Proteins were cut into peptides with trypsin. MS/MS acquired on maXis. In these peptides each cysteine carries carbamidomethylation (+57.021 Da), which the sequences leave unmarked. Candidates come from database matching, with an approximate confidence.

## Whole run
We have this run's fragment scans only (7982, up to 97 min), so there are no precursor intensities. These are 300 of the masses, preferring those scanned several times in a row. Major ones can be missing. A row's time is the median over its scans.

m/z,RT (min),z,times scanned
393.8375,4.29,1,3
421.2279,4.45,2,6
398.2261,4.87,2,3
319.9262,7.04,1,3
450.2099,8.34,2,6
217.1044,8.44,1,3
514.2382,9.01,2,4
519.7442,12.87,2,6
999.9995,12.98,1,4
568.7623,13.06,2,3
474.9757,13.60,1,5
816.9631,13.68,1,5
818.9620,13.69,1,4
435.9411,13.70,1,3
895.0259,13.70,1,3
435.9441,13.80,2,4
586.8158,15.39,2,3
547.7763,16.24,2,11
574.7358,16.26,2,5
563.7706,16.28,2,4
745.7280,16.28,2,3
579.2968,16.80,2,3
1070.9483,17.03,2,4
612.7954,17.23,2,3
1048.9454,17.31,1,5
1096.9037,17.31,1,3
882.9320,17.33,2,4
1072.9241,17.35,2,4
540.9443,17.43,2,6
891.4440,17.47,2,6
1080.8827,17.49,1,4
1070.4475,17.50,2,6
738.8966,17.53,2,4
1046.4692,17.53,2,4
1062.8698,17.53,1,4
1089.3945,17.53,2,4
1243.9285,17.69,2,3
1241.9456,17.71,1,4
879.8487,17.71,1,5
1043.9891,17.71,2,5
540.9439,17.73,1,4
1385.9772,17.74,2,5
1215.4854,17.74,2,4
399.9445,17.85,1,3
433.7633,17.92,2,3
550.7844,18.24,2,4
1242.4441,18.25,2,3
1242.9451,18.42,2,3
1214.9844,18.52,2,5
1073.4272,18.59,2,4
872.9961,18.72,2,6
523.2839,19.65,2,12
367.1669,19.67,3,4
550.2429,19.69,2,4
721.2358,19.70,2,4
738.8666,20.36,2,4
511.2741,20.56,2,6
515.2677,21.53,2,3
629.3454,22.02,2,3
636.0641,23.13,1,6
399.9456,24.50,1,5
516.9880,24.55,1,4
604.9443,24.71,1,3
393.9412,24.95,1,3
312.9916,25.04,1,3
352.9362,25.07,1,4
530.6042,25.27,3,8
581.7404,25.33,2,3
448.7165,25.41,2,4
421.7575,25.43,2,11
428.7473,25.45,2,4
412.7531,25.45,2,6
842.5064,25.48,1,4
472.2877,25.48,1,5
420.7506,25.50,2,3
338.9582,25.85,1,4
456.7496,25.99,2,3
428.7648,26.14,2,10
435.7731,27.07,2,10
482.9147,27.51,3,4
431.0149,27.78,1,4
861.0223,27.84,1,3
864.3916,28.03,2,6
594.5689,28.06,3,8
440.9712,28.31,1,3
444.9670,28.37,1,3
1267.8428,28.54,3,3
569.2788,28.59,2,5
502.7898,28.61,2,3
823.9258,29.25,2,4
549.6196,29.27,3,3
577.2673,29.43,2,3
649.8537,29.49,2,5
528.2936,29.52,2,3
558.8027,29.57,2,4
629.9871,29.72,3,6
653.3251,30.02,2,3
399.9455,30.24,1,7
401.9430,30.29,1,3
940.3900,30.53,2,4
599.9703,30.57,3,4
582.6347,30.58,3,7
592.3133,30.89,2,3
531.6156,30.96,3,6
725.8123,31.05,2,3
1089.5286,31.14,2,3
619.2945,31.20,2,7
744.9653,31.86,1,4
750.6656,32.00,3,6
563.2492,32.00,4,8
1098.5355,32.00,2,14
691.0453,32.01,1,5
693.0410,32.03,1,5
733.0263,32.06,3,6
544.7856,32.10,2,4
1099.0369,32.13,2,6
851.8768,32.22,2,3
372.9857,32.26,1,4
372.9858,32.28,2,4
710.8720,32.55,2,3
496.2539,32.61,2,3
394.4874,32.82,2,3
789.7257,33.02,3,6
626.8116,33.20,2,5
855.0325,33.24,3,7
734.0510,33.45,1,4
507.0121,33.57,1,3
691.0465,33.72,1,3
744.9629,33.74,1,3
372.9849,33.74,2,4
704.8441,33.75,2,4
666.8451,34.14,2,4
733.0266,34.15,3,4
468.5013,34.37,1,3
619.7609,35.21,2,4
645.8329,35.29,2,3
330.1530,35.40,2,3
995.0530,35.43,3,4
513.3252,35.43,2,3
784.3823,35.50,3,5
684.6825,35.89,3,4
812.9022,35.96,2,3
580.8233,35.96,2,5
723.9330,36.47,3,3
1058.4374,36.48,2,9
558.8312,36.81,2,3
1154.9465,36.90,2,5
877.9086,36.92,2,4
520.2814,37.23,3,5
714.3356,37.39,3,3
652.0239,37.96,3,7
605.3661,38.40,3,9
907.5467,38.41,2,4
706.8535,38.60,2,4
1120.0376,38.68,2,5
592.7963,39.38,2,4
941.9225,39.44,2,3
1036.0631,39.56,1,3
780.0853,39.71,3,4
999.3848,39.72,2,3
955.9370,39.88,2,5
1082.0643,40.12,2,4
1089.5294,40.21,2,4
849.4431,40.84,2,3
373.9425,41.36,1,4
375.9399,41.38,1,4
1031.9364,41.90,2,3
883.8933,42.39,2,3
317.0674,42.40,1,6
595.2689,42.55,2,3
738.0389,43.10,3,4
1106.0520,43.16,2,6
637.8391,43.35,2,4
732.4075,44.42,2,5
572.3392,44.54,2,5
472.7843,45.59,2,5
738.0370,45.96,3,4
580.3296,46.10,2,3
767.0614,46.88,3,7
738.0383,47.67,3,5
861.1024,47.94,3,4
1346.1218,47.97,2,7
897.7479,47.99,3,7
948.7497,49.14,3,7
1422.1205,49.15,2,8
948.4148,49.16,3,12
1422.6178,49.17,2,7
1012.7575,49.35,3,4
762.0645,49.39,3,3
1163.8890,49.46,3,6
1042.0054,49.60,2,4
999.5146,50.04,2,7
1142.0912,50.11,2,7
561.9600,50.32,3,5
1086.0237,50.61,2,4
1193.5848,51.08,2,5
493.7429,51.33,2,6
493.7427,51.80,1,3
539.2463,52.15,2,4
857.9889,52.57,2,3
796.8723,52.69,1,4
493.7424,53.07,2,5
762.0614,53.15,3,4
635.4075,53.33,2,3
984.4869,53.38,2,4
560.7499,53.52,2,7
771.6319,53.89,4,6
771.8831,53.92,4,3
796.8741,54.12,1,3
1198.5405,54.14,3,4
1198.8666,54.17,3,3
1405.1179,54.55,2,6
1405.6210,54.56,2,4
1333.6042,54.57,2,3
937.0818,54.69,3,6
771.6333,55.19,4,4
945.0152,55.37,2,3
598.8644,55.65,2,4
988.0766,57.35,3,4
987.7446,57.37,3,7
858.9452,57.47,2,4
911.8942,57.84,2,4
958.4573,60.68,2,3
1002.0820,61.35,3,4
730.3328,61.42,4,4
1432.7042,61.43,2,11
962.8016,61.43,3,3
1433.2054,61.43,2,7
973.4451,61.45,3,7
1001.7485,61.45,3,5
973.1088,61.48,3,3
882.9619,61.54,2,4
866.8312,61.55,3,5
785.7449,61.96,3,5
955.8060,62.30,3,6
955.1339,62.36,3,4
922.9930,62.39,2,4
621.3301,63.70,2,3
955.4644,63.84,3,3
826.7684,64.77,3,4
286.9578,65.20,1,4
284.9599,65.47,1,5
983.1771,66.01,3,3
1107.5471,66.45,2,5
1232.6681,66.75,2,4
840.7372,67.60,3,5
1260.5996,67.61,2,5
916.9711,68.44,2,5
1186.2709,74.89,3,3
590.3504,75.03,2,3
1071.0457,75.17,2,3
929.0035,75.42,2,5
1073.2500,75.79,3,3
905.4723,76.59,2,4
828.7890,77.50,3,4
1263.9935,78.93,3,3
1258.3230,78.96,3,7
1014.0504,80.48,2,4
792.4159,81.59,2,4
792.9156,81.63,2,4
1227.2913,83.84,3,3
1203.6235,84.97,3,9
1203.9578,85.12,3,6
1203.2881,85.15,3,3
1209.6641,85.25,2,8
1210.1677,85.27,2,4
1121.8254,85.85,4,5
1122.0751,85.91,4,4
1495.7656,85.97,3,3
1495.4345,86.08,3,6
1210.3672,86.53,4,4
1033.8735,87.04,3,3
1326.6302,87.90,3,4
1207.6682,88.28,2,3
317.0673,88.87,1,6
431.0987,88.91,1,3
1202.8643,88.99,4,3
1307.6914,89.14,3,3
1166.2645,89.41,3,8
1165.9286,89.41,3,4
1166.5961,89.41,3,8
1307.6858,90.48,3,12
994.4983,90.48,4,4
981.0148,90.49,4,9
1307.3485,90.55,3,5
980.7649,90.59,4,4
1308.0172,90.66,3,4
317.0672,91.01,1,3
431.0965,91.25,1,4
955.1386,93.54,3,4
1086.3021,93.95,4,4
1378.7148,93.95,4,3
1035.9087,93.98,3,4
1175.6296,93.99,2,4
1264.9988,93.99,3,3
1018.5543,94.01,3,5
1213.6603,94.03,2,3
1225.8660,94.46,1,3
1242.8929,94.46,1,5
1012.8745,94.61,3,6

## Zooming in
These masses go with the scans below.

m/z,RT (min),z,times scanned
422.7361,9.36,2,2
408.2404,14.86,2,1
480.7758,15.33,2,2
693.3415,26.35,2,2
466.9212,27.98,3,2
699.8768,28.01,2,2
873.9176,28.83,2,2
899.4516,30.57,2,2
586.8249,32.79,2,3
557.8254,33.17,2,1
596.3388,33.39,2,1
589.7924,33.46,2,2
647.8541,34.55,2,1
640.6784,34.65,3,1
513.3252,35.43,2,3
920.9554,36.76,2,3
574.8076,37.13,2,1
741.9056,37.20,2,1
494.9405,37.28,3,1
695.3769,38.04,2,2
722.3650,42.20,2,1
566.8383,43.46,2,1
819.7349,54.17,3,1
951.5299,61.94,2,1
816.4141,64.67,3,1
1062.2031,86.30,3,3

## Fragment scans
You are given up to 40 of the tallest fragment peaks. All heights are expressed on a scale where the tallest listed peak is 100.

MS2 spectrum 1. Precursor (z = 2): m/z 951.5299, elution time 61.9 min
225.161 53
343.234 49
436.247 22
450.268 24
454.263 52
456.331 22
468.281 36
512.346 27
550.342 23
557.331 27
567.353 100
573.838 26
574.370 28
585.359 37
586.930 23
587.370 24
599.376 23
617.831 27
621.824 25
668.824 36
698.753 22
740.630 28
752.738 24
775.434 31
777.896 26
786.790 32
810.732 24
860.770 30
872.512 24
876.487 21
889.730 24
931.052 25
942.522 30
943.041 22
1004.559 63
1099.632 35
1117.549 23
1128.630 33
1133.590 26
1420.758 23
Call: VSALLTLAEQTGTWKLK[Carbamyl]
Certainty: 35%
Other candidates: other (prob. 65%)
Fragment matches: 567.353 = b(6)-H2O, 585.359 = b(6), 775.434 = y(6), 876.487 = y(7), 942.522 = precursor-H2O++, 943.041 = precursor-NH3++, 1004.559 = y(8), 1133.590 = y(9)

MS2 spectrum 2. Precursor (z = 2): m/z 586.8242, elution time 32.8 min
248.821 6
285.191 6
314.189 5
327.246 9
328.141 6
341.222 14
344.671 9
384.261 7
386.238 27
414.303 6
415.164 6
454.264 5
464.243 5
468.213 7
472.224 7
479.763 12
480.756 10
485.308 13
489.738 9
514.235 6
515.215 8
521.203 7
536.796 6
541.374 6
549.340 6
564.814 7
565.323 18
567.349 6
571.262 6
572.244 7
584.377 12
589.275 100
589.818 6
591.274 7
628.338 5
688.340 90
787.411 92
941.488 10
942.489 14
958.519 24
Call: TLK[Carbamyl]VVPEGMR
Certainty: 90%
Fragment matches: 285.191 = int. LK[Carbamyl], 341.222 = b(6)++, 344.671 = y(6)++, 384.261 = int. LK[Carbamyl]V, 386.238 = b(3), 415.164 = int. PEGM, 479.763 = y(8)++, 485.308 = b(4), 567.349 = b(5)-NH3, 571.262 = y(5)-H2O, 572.244 = y(5)-NH3, 584.377 = b(5), 589.275 = y(5), 688.340 = y(6), 787.411 = y(7), 941.488 = y(8)-NH3, 958.519 = y(8)

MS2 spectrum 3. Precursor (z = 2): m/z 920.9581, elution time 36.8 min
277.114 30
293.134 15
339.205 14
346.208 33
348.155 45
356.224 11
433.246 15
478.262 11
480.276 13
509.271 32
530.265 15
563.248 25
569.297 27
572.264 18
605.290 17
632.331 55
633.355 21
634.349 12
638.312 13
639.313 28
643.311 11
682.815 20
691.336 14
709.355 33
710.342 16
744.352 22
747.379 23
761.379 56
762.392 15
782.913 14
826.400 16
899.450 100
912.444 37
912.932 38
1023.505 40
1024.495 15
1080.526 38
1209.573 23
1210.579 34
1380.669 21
Call: FEALK[Carbamyl]EGGGSLAEYQAK
Certainty: 90%
Fragment matches: 277.114 = b(2), 346.208 = y(3), 348.155 = b(3), 509.271 = y(4), 605.290 = y(12)++, 632.331 = b(5), 638.312 = y(5), 691.336 = y(6)-H2O, 709.355 = y(6), 744.352 = b(6)-NH3, 747.379 = y(14)++, 761.379 = b(6), 782.913 = y(15)++, 912.444 = precursor-NH3++, 1023.505 = y(10), 1080.526 = y(11), 1209.573 = y(12), 1210.579 = y(12) M+1, 1380.669 = y(13)

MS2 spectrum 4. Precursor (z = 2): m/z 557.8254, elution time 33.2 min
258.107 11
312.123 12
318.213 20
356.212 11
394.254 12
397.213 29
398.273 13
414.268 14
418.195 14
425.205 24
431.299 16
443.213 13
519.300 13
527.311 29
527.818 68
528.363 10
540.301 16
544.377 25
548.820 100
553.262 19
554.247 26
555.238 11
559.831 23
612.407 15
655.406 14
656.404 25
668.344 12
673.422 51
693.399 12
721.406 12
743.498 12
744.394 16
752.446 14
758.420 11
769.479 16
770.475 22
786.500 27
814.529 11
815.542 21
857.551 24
Call: QEALELIK[Carbamyl]K
Certainty: 80%
Other candidates: QEALELIKK[Carbamyl] (prob. 10%)
These differ only in where the modification sits.
Fragment matches for the leading candidate: 258.107 = b(2), 312.123 = b(3)-NH3, 318.213 = y(2), 398.273 = int. LIK[Carbamyl], 414.268 = y(3)-NH3, 425.205 = b(4)-NH3, 431.299 = y(3), 443.213 = int. EALE, 544.377 = y(4), 548.820 = precursor-H2O++, 553.262 = b(5)-H2O, 554.247 = b(5)-NH3, 655.406 = y(5)-H2O, 656.404 = y(5)-NH3, 673.422 = y(5), 769.479 = y(6)-NH3, 786.500 = y(6), 857.551 = y(7)

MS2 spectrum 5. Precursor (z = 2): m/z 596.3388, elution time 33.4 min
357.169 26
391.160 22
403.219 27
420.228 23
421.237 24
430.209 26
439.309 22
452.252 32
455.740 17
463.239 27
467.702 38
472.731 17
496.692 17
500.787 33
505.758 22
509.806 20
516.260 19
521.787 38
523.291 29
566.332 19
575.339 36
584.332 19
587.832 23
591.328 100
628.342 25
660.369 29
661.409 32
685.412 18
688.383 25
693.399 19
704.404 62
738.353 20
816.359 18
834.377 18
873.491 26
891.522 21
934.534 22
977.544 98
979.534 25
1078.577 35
Call: LTSSVLK[Carbamyl]CIK
Certainty: 90%
Fragment matches: 420.228 = y(3), 523.291 = b(9)++, 587.832 = precursor-NH3++, 591.328 = y(4), 704.404 = y(5), 873.491 = y(7)-NH3, 977.544 = y(8), 1078.577 = y(9)

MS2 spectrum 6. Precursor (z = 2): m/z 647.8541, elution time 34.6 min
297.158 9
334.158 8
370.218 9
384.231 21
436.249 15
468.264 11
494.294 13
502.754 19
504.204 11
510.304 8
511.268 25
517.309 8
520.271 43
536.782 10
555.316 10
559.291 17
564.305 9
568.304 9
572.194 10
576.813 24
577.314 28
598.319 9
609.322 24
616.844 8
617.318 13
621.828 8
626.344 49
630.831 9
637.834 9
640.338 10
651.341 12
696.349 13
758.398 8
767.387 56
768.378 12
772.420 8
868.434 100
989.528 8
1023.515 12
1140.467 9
Call: AALK[Carbamyl]TASDFISK
Certainty: 90%
Fragment matches: 494.294 = y(4), 510.304 = b(5)-H2O, 511.268 = y(9)-H2O++, 520.271 = y(9)++, 568.304 = y(10)-NH3++, 576.813 = y(10)++, 577.314 = y(10)++ M+1, 609.322 = y(5), 696.349 = y(6), 767.387 = y(7), 868.434 = y(8)

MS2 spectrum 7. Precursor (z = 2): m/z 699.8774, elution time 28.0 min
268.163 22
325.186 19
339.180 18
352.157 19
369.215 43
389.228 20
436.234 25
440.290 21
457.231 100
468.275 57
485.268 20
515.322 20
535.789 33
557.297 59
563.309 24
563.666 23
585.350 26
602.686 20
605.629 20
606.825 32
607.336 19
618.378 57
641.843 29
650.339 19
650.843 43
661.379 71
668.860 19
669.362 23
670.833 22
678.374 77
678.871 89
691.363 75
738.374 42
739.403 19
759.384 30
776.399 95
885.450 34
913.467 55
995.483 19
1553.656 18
Call: VSVTVHDFPAK[Carbamyl]R
Certainty: 75%
Other candidates: other (prob. 25%)
Fragment matches: 268.163 = b(3)-H2O, 352.157 = int. VHD, 369.215 = b(4)-H2O, 457.231 = y(7)++, 468.275 = b(5)-H2O, 557.297 = y(9)++, 606.825 = y(10)++, 641.843 = y(11)-NH3++, 650.339 = y(11)++, 661.379 = y(5), 691.363 = precursor-NH3++, 738.374 = b(7), 759.384 = y(6)-NH3, 776.399 = y(6), 885.450 = b(8), 913.467 = y(7)

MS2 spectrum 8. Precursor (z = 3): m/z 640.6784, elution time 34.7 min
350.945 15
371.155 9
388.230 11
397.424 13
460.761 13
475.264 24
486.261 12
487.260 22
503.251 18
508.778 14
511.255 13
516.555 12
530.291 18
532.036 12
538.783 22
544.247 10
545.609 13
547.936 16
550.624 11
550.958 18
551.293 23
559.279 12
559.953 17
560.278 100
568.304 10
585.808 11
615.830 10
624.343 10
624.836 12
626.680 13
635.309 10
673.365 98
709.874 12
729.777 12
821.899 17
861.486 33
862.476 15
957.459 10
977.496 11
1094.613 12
Call: LLPHATEVSQK[Carbamyl]IGDNVR
Certainty: 40%
Other candidates: other (prob. 60%)
Fragment matches: 388.230 = y(3), 503.251 = y(4), 530.291 = y(9)++, 538.783 = b(10)++, 560.278 = y(5), 615.830 = b(11)-NH3++, 624.343 = b(11)++, 673.365 = y(6), 861.486 = b(8)

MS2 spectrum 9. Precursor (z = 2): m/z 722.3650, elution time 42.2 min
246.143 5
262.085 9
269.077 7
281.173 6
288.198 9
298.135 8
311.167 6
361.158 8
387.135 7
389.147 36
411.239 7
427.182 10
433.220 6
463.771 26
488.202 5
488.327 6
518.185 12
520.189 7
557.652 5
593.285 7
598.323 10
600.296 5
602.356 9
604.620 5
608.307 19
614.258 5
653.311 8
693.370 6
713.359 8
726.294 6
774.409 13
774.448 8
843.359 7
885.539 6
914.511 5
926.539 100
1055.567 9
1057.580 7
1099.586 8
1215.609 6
Call: DICEPQVNSLLR
Certainty: 99%
Fragment matches: 288.198 = y(2), 361.158 = a(3), 389.147 = b(3), 463.771 = y(8)++, 488.327 = y(4), 518.185 = b(4), 602.356 = y(5), 608.307 = y(10)++, 713.359 = precursor-H2O++, 926.539 = y(8), 1055.567 = y(9), 1215.609 = y(10)

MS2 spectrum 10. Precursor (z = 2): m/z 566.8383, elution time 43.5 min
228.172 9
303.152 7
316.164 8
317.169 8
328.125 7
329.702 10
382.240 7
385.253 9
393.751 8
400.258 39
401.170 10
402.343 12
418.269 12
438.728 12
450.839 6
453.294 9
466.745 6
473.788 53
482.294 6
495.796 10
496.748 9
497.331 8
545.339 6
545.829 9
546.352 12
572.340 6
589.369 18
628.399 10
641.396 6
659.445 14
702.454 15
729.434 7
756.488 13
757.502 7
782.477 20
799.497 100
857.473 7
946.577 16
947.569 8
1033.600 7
Call: VSFPLK[Carbamyl]LTGK
Certainty: 90%
Fragment matches: 316.164 = b(3)-H2O, 400.258 = y(7)++, 418.269 = y(4), 473.788 = y(8)++, 572.340 = y(5)-NH3, 589.369 = y(5), 702.454 = y(6), 782.477 = y(7)-NH3, 799.497 = y(7), 946.577 = y(8), 1033.600 = y(9)

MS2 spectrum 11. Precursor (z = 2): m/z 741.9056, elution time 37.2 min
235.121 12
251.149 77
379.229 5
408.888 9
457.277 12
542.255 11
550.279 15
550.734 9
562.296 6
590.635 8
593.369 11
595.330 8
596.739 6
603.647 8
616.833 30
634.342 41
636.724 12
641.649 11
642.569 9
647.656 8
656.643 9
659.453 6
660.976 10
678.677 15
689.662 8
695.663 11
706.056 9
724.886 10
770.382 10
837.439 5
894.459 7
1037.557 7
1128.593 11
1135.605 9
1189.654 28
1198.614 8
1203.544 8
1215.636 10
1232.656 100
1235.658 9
Call: unidentified

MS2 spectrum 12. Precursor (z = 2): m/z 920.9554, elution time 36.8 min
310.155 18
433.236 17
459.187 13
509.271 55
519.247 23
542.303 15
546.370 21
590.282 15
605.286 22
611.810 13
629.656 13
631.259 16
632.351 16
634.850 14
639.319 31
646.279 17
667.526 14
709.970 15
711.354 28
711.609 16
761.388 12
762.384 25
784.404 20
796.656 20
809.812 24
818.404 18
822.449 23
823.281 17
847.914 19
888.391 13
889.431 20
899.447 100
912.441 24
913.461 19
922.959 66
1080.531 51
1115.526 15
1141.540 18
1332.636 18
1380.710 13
Call: FEALK[Carbamyl]EGGGSLAEYQAK
Certainty: 35%
Other candidates: other (prob. 65%)
Fragment matches: 509.271 = y(4), 605.286 = y(12)++, 632.351 = b(5), 761.388 = b(6), 818.404 = b(7), 822.449 = y(7), 847.914 = b(16)++, 912.441 = precursor-NH3++, 1080.531 = y(11), 1115.526 = b(11)-NH3, 1332.636 = b(13)

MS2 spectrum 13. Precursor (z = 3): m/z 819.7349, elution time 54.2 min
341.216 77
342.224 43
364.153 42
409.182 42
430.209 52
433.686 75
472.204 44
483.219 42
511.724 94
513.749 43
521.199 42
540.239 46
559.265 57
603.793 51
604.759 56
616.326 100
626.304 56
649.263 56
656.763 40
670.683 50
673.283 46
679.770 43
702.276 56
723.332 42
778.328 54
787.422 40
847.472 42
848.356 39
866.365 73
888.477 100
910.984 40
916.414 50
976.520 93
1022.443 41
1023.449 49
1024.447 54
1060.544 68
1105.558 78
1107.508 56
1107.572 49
Call: FFNEGAEAVGLAFESTK[Carbamyl]STSPPK
Certainty: 40%
Other candidates: other (prob. 60%)
Fragment matches: 341.216 = y(3), 409.182 = b(3), 521.199 = b(4)-NH3, 616.326 = y(6), 626.304 = y(11)++, 649.263 = b(6)-NH3, 787.422 = y(7), 848.356 = b(8)-H2O, 866.365 = b(8), 888.477 = y(8), 1022.443 = b(10), 1023.449 = b(10) M+1, 1024.447 = b(10) M+2, 1107.508 = b(21)++

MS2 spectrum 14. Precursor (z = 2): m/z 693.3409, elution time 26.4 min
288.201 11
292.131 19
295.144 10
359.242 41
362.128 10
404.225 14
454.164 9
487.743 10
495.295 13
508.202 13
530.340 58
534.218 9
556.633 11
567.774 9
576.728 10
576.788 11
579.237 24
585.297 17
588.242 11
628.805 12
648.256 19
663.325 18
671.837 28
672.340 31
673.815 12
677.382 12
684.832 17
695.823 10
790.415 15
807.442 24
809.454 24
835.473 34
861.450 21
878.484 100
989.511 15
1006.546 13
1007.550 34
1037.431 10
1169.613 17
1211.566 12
Call: SEYQANYK[Carbamyl]ALR
Certainty: 85%
Other candidates: other (prob. 15%)
Fragment matches: 288.201 = y(2), 292.131 = int. YQ, 359.242 = y(3), 362.128 = b(3)-H2O, 404.225 = y(6)++, 508.202 = b(4), 530.340 = y(4), 576.788 = y(9)-NH3++, 579.237 = b(5), 585.297 = y(9)++, 684.832 = precursor-NH3++, 790.415 = y(6)-NH3, 807.442 = y(6), 861.450 = y(7)-NH3, 878.484 = y(7), 989.511 = y(8)-NH3, 1006.546 = y(8), 1169.613 = y(9), 1211.566 = b(10)

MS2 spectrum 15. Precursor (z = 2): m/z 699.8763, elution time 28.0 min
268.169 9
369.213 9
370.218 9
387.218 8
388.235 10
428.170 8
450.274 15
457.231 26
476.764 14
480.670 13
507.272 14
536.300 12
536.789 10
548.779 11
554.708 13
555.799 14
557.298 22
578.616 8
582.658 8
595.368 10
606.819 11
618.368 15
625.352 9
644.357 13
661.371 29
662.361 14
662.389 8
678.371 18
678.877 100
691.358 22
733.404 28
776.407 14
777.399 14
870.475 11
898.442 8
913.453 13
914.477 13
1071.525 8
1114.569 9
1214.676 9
Call: VSVTVHDFPAK[Carbamyl]R
Certainty: 80%
Other candidates: other (prob. 20%)
Fragment matches: 268.169 = b(3)-H2O, 369.213 = b(4)-H2O, 387.218 = b(4), 457.231 = y(7)++, 548.779 = y(9)-NH3++, 557.298 = y(9)++, 606.819 = y(10)++, 644.357 = y(5)-NH3, 661.371 = y(5), 691.358 = precursor-NH3++, 776.407 = y(6), 913.453 = y(7)

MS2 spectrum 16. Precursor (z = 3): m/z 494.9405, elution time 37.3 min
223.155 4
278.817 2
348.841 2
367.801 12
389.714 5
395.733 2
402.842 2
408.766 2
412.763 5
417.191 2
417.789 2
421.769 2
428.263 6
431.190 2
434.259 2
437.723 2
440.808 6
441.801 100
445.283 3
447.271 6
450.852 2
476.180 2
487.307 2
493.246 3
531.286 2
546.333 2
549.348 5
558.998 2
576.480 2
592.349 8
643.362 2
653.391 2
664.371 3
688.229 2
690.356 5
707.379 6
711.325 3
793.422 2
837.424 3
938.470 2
Call: HIPVVTEDFK[Carbamyl]VR
Certainty: 40%
Other candidates: other (prob. 60%)
Fragment matches: 223.155 = a(2), 428.263 = y(3)-NH3, 445.283 = y(3), 447.271 = b(4), 546.333 = b(5), 592.349 = y(4), 664.371 = y(11)-H2O++, 690.356 = y(5)-NH3, 707.379 = y(5)

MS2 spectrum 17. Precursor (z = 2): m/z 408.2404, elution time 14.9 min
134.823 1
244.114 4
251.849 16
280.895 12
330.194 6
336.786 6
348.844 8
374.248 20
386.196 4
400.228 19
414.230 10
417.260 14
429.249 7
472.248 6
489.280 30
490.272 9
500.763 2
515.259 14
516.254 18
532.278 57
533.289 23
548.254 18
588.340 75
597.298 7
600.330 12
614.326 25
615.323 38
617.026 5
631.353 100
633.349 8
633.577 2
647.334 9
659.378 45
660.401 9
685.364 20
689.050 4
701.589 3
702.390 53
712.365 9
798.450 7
Call: LAVDK[Carbamyl]AR
Certainty: 90%
Fragment matches: 400.228 = y(3)-NH3, 417.260 = y(3), 515.259 = y(4)-NH3, 532.278 = y(4), 614.326 = y(5)-NH3, 631.353 = y(5), 685.364 = y(6)-NH3, 702.390 = y(6)

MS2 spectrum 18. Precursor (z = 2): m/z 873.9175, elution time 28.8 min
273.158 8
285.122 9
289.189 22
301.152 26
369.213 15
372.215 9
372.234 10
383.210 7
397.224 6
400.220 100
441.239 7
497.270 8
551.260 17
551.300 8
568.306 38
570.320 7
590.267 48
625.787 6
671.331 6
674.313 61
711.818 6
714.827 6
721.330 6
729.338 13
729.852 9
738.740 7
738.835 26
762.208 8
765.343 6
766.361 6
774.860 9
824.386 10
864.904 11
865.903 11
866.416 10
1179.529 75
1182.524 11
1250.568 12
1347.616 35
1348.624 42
Call: VTAQPAPSSEDLSMASR
Certainty: 90%
Fragment matches: 301.152 = int. TAQ, 400.220 = b(4), 497.270 = b(5), 551.260 = y(5), 568.306 = b(6), 590.267 = y(11)++, 625.787 = y(12)++, 674.313 = y(13)++, 729.338 = y(14)-H2O++, 765.343 = y(15)-NH3++, 824.386 = y(16)++, 864.904 = precursor-H2O++, 1179.529 = y(11), 1250.568 = y(12), 1347.616 = y(13), 1348.624 = y(13) M+1

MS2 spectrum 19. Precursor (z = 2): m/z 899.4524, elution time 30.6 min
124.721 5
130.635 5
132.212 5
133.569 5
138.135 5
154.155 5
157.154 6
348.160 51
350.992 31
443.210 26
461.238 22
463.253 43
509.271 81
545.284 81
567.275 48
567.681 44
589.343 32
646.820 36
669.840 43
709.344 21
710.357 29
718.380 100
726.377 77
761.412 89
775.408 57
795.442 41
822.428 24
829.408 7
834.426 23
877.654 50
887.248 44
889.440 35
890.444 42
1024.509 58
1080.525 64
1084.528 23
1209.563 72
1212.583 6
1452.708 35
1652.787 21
Against scan 3, the neutral mass is about 43.01 Da lighter. Recurring here: that scan's b(3), y(4), y(6), y(11) and y(12). Shifted by that mass, divided by the ion's charge: that scan's b(6) to 718.380, y(15)++ to 761.412.
Call: FEALKEGGGSLAEYQAK
Certainty: 99%
Fragment matches: 348.160 = b(3), 461.238 = b(4), 509.271 = y(4), 545.284 = b(11)++, 589.343 = b(5), 709.344 = y(6), 718.380 = b(6), 761.412 = y(15)++, 775.408 = b(7), 822.428 = y(7), 889.440 = b(9), 890.444 = precursor-H2O++, 1080.525 = y(11), 1209.563 = y(12), 1452.708 = b(14)

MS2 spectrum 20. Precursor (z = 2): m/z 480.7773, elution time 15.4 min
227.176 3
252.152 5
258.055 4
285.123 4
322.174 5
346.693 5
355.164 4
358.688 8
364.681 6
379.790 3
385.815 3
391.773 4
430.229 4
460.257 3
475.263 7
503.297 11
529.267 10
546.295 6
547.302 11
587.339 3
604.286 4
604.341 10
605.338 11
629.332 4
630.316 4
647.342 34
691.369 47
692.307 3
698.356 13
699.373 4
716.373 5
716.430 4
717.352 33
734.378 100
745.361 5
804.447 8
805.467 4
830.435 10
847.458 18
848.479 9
Call: LLSTAK[Carbamyl]ER
Certainty: 90%
Fragment matches: 227.176 = b(2), 358.688 = y(6)-H2O++, 475.263 = y(3), 529.267 = y(4)-NH3, 546.295 = y(4), 629.332 = y(5)-H2O, 630.316 = y(5)-NH3, 647.342 = y(5), 716.373 = y(6)-H2O, 717.352 = y(6)-NH3, 734.378 = y(6), 830.435 = y(7)-NH3, 847.458 = y(7)

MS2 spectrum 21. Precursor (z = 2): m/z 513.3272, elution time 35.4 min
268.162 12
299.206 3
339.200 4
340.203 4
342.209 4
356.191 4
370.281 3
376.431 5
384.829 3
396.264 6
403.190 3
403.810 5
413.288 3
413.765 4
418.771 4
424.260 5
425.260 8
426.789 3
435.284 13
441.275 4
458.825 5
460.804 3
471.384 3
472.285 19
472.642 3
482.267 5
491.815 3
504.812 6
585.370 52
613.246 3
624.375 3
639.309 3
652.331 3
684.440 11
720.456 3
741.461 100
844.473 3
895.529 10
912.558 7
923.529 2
Call: IK[Carbamyl]GVISIPR
Certainty: 90%
Fragment matches: 268.162 = b(2)-NH3, 342.209 = b(3), 413.288 = a(4), 424.260 = b(4)-NH3, 441.275 = b(4), 472.285 = y(4), 504.812 = precursor-NH3++, 585.370 = y(5), 624.375 = b(6)-NH3, 684.440 = y(6), 741.461 = y(7), 895.529 = y(8)-NH3, 912.558 = y(8)

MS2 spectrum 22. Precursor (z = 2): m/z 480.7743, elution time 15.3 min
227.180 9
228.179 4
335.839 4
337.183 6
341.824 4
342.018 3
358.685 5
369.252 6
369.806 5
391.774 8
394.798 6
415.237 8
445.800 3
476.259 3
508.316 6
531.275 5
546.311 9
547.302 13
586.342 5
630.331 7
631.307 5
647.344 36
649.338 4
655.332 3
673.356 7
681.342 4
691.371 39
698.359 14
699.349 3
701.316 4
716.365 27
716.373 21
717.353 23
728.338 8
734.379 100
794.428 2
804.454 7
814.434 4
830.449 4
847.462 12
Call: LLSTAK[Carbamyl]ER
Certainty: 40%
Other candidates: other (prob. 60%)
Fragment matches: 358.685 = y(6)-H2O++, 415.237 = y(7)-H2O++, 630.331 = y(5)-NH3, 647.344 = y(5), 716.365 = y(6)-H2O, 717.353 = y(6)-NH3, 734.379 = y(6), 830.449 = y(7)-NH3, 847.462 = y(7)

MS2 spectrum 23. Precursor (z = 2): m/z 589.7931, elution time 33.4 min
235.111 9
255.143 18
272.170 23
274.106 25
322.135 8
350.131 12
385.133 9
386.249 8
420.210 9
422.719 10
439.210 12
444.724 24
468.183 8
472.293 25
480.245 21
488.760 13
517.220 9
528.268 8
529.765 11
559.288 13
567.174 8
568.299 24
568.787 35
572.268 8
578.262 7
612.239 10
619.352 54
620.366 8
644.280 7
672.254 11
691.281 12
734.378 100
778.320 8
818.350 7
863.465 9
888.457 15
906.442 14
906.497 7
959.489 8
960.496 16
Call: DSAK[Carbamyl]DFSIPR
Certainty: 90%
Fragment matches: 255.143 = y(2)-NH3, 272.170 = y(2), 350.131 = int. DFS, 444.724 = y(7)-NH3++, 480.245 = y(8)-NH3++, 488.760 = y(8)++, 619.352 = y(5), 734.378 = y(6), 888.457 = y(7)-NH3, 959.489 = y(8)-NH3

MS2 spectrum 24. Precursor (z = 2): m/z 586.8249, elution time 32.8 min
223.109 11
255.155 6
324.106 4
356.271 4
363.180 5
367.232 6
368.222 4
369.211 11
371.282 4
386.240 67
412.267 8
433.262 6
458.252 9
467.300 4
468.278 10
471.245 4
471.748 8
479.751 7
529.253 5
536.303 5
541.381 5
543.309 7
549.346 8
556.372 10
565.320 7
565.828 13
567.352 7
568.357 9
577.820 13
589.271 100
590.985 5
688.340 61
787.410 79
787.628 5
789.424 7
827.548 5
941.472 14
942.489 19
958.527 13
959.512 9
Same precursor as scan 2 and at about the same time. The peaks in common include that scan's b(3), y(5), y(6), y(7), y(8) and y(8)++.
Call: TLK[Carbamyl]VVPEGMR
Certainty: 90%
Fragment matches: 363.180 = y(3), 369.211 = b(3)-NH3, 386.240 = b(3), 467.300 = b(4)-H2O, 468.278 = b(4)-NH3, 471.245 = y(8)-NH3++, 479.751 = y(8)++, 536.303 = y(9)++, 567.352 = b(5)-NH3, 577.820 = precursor-H2O++, 589.271 = y(5), 688.340 = y(6), 787.410 = y(7), 941.472 = y(8)-NH3, 958.527 = y(8)

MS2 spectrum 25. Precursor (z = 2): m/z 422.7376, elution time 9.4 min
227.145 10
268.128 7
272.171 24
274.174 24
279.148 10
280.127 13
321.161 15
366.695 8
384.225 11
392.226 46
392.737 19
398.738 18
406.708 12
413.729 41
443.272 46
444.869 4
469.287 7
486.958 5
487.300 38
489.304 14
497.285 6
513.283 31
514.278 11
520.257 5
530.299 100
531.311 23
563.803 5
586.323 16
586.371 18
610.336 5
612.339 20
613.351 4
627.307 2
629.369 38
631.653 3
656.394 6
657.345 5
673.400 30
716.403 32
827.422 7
Call: QSVSK[Carbamyl]PR
Certainty: 90%
Fragment matches: 272.171 = y(2), 413.729 = precursor-H2O++, 443.272 = y(3), 513.283 = y(4)-NH3, 530.299 = y(4), 612.339 = y(5)-NH3, 629.369 = y(5), 716.403 = y(6)

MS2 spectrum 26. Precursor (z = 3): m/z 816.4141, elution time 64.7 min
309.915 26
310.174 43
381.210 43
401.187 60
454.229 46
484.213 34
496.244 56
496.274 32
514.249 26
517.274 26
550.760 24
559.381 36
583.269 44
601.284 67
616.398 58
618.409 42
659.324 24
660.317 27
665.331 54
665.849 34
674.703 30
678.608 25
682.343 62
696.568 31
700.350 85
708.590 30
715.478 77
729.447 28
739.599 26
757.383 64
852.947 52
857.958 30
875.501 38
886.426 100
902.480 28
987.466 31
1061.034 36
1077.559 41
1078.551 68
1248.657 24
Call: EVVADSVWVDVK[Carbamyl]DSCVGTLVVK
Certainty: 40%
Other candidates: other (prob. 60%)
Fragment matches: 310.174 = b(3)-H2O, 381.210 = b(4)-H2O, 496.244 = b(5)-H2O, 514.249 = b(5), 559.381 = y(5), 583.269 = b(6)-H2O, 601.284 = b(6), 616.398 = y(6), 665.849 = y(12)-NH3++, 682.343 = b(7)-H2O, 700.350 = b(7), 715.478 = y(7), 875.501 = y(8), 886.426 = b(8), 1077.559 = y(10), 1248.657 = y(11)

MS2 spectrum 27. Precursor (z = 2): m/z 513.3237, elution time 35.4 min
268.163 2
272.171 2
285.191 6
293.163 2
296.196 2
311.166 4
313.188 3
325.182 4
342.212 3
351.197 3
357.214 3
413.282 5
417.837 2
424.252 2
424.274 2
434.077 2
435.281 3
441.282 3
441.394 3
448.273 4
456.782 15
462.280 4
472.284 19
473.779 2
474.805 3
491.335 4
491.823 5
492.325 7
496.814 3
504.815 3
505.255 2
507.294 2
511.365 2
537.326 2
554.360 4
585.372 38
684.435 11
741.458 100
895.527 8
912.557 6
The same precursor as scan 21 and at about the same time. Recurring here: scan 21's b(3), b(4), y(4), y(5), y(6), y(7) and y(8).
Call: IK[Carbamyl]GVISIPR
Certainty: 90%
Fragment matches: 268.163 = b(2)-NH3, 272.171 = y(2), 285.191 = b(2), 325.182 = b(3)-NH3, 342.212 = b(3), 357.214 = int. GVIS, 413.282 = a(4), 424.252 = b(4)-NH3, 441.282 = b(4), 448.273 = y(8)-NH3++, 456.782 = y(8)++, 472.284 = y(4), 504.815 = precursor-NH3++, 554.360 = b(5), 585.372 = y(5), 684.435 = y(6), 741.458 = y(7), 895.527 = y(8)-NH3, 912.557 = y(8)

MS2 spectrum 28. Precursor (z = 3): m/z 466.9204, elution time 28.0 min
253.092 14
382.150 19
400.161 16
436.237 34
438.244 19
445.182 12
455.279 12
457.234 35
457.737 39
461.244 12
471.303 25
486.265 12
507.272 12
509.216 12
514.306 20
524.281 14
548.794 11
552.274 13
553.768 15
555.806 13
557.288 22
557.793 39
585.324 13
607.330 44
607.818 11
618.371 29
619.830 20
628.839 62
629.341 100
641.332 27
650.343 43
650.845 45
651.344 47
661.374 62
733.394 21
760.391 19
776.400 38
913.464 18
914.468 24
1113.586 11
Call: VSVTVHDFPAK[Carbamyl]R
Certainty: 90%
Fragment matches: 400.161 = int. HDF, 457.234 = y(7)++, 457.737 = y(7)++ M+1, 461.244 = precursor-NH3+++, 514.306 = y(4), 557.288 = y(9)++, 641.332 = y(11)-H2O++, 650.343 = y(11)++, 650.845 = y(11)++ M+1, 651.344 = y(11)++ M+2, 661.374 = y(5), 776.400 = y(6), 913.464 = y(7), 1113.586 = y(9)

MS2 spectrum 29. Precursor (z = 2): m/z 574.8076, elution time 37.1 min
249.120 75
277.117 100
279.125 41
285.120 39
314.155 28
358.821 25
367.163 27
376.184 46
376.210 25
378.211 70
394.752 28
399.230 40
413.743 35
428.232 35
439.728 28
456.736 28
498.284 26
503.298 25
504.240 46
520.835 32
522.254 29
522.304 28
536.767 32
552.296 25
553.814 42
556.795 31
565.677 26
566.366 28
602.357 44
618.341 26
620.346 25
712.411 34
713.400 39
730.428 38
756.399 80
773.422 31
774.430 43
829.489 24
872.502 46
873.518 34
Call: unknown

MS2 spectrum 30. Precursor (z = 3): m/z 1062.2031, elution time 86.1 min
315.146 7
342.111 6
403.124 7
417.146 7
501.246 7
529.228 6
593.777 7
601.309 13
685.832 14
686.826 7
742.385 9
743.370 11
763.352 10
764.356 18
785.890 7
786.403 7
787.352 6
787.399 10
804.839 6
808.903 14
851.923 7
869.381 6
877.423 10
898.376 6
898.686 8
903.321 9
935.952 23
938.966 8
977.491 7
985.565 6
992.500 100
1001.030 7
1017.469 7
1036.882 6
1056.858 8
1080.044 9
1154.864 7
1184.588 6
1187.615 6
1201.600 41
Call: DSLSSHNQFGILALSWNIPELVNMGQWK
Certainty: 90%
Fragment matches: 315.146 = int. QW, 501.246 = y(4)-NH3, 593.777 = b(11)++, 601.309 = y(10)++, 685.832 = b(13)++, 742.385 = b(14)++, 763.352 = y(6), 785.890 = b(15)++, 869.381 = b(8), 935.952 = b(17)++, 992.500 = b(18)++, 1184.588 = y(10)-NH3, 1201.600 = y(10)

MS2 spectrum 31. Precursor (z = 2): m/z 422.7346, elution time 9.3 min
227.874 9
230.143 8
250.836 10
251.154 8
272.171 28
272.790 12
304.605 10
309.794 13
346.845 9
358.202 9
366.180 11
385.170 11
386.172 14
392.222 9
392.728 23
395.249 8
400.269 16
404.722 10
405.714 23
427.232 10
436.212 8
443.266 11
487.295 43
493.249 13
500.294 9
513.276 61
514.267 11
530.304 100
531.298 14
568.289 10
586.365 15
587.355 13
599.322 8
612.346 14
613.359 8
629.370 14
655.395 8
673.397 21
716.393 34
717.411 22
Same precursor as scan 25 and at about the same time. Recurring here: scan 25's y(2), y(3), y(4), y(5) and y(6).
Call: QSVSK[Carbamyl]PR
Certainty: 85%
Other candidates: other (prob. 15%)
Fragment matches: 272.171 = y(2), 385.170 = b(4)-NH3, 443.266 = y(3), 513.276 = y(4)-NH3, 530.304 = y(4), 612.346 = y(5)-NH3, 629.370 = y(5), 716.393 = y(6)

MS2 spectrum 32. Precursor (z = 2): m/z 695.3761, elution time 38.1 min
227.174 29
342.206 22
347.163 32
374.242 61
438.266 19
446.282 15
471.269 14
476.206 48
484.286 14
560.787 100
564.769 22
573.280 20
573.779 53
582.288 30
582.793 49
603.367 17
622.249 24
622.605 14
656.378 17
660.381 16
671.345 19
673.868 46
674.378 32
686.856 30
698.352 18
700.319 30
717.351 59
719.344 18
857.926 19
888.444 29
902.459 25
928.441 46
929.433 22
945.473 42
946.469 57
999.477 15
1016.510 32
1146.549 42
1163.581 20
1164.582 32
Call: LIFAGKQREDGR
Certainty: 90%
Fragment matches: 227.174 = b(2), 347.163 = y(3), 374.242 = b(3), 476.206 = y(4), 484.286 = b(5)-H2O, 573.280 = y(10)-H2O++, 573.779 = y(10)-NH3++, 582.288 = y(10)++, 686.856 = precursor-NH3++, 888.444 = y(7), 928.441 = y(8)-NH3, 945.473 = y(8), 999.477 = y(9)-NH3, 1016.510 = y(9), 1146.549 = y(10)-NH3, 1163.581 = y(10)

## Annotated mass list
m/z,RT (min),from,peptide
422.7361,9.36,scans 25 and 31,QSVSK[Carbamyl]PR
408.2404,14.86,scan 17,LAVDK[Carbamyl]AR
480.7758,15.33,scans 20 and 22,LLSTAK[Carbamyl]ER
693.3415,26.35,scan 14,SEYQANYK[Carbamyl]ALR
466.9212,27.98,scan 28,VSVTVHDFPAK[Carbamyl]R
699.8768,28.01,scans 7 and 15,VSVTVHDFPAK[Carbamyl]R (uncertain)
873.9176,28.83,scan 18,VTAQPAPSSEDLSMASR
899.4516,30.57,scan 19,FEALKEGGGSLAEYQAK
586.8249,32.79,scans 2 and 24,TLK[Carbamyl]VVPEGMR
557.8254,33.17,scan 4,QEALELIK[Carbamyl]K (site uncertain)
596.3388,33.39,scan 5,LTSSVLK[Carbamyl]CIK
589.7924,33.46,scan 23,DSAK[Carbamyl]DFSIPR
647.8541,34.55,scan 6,AALK[Carbamyl]TASDFISK
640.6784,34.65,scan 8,LLPHATEVSQK[Carbamyl]IGDNVR (only a guess)
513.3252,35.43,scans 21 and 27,IK[Carbamyl]GVISIPR
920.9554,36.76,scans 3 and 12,FEALK[Carbamyl]EGGGSLAEYQAK
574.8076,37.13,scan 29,no label
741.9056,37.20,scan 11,no label
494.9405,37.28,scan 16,HIPVVTEDFK[Carbamyl]VR (only a guess)
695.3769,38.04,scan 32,LIFAGKQREDGR
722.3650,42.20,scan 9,DICEPQVNSLLR
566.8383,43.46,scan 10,VSFPLK[Carbamyl]LTGK
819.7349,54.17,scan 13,FFNEGAEAVGLAFESTK[Carbamyl]STSPPK (only a guess)
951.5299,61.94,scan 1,VSALLTLAEQTGTWKLK[Carbamyl] (only a guess)
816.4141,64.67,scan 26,EVVADSVWVDVK[Carbamyl]DSCVGTLVVK (only a guess)
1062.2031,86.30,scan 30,DSLSSHNQFGILALSWNIPELVNMGQWK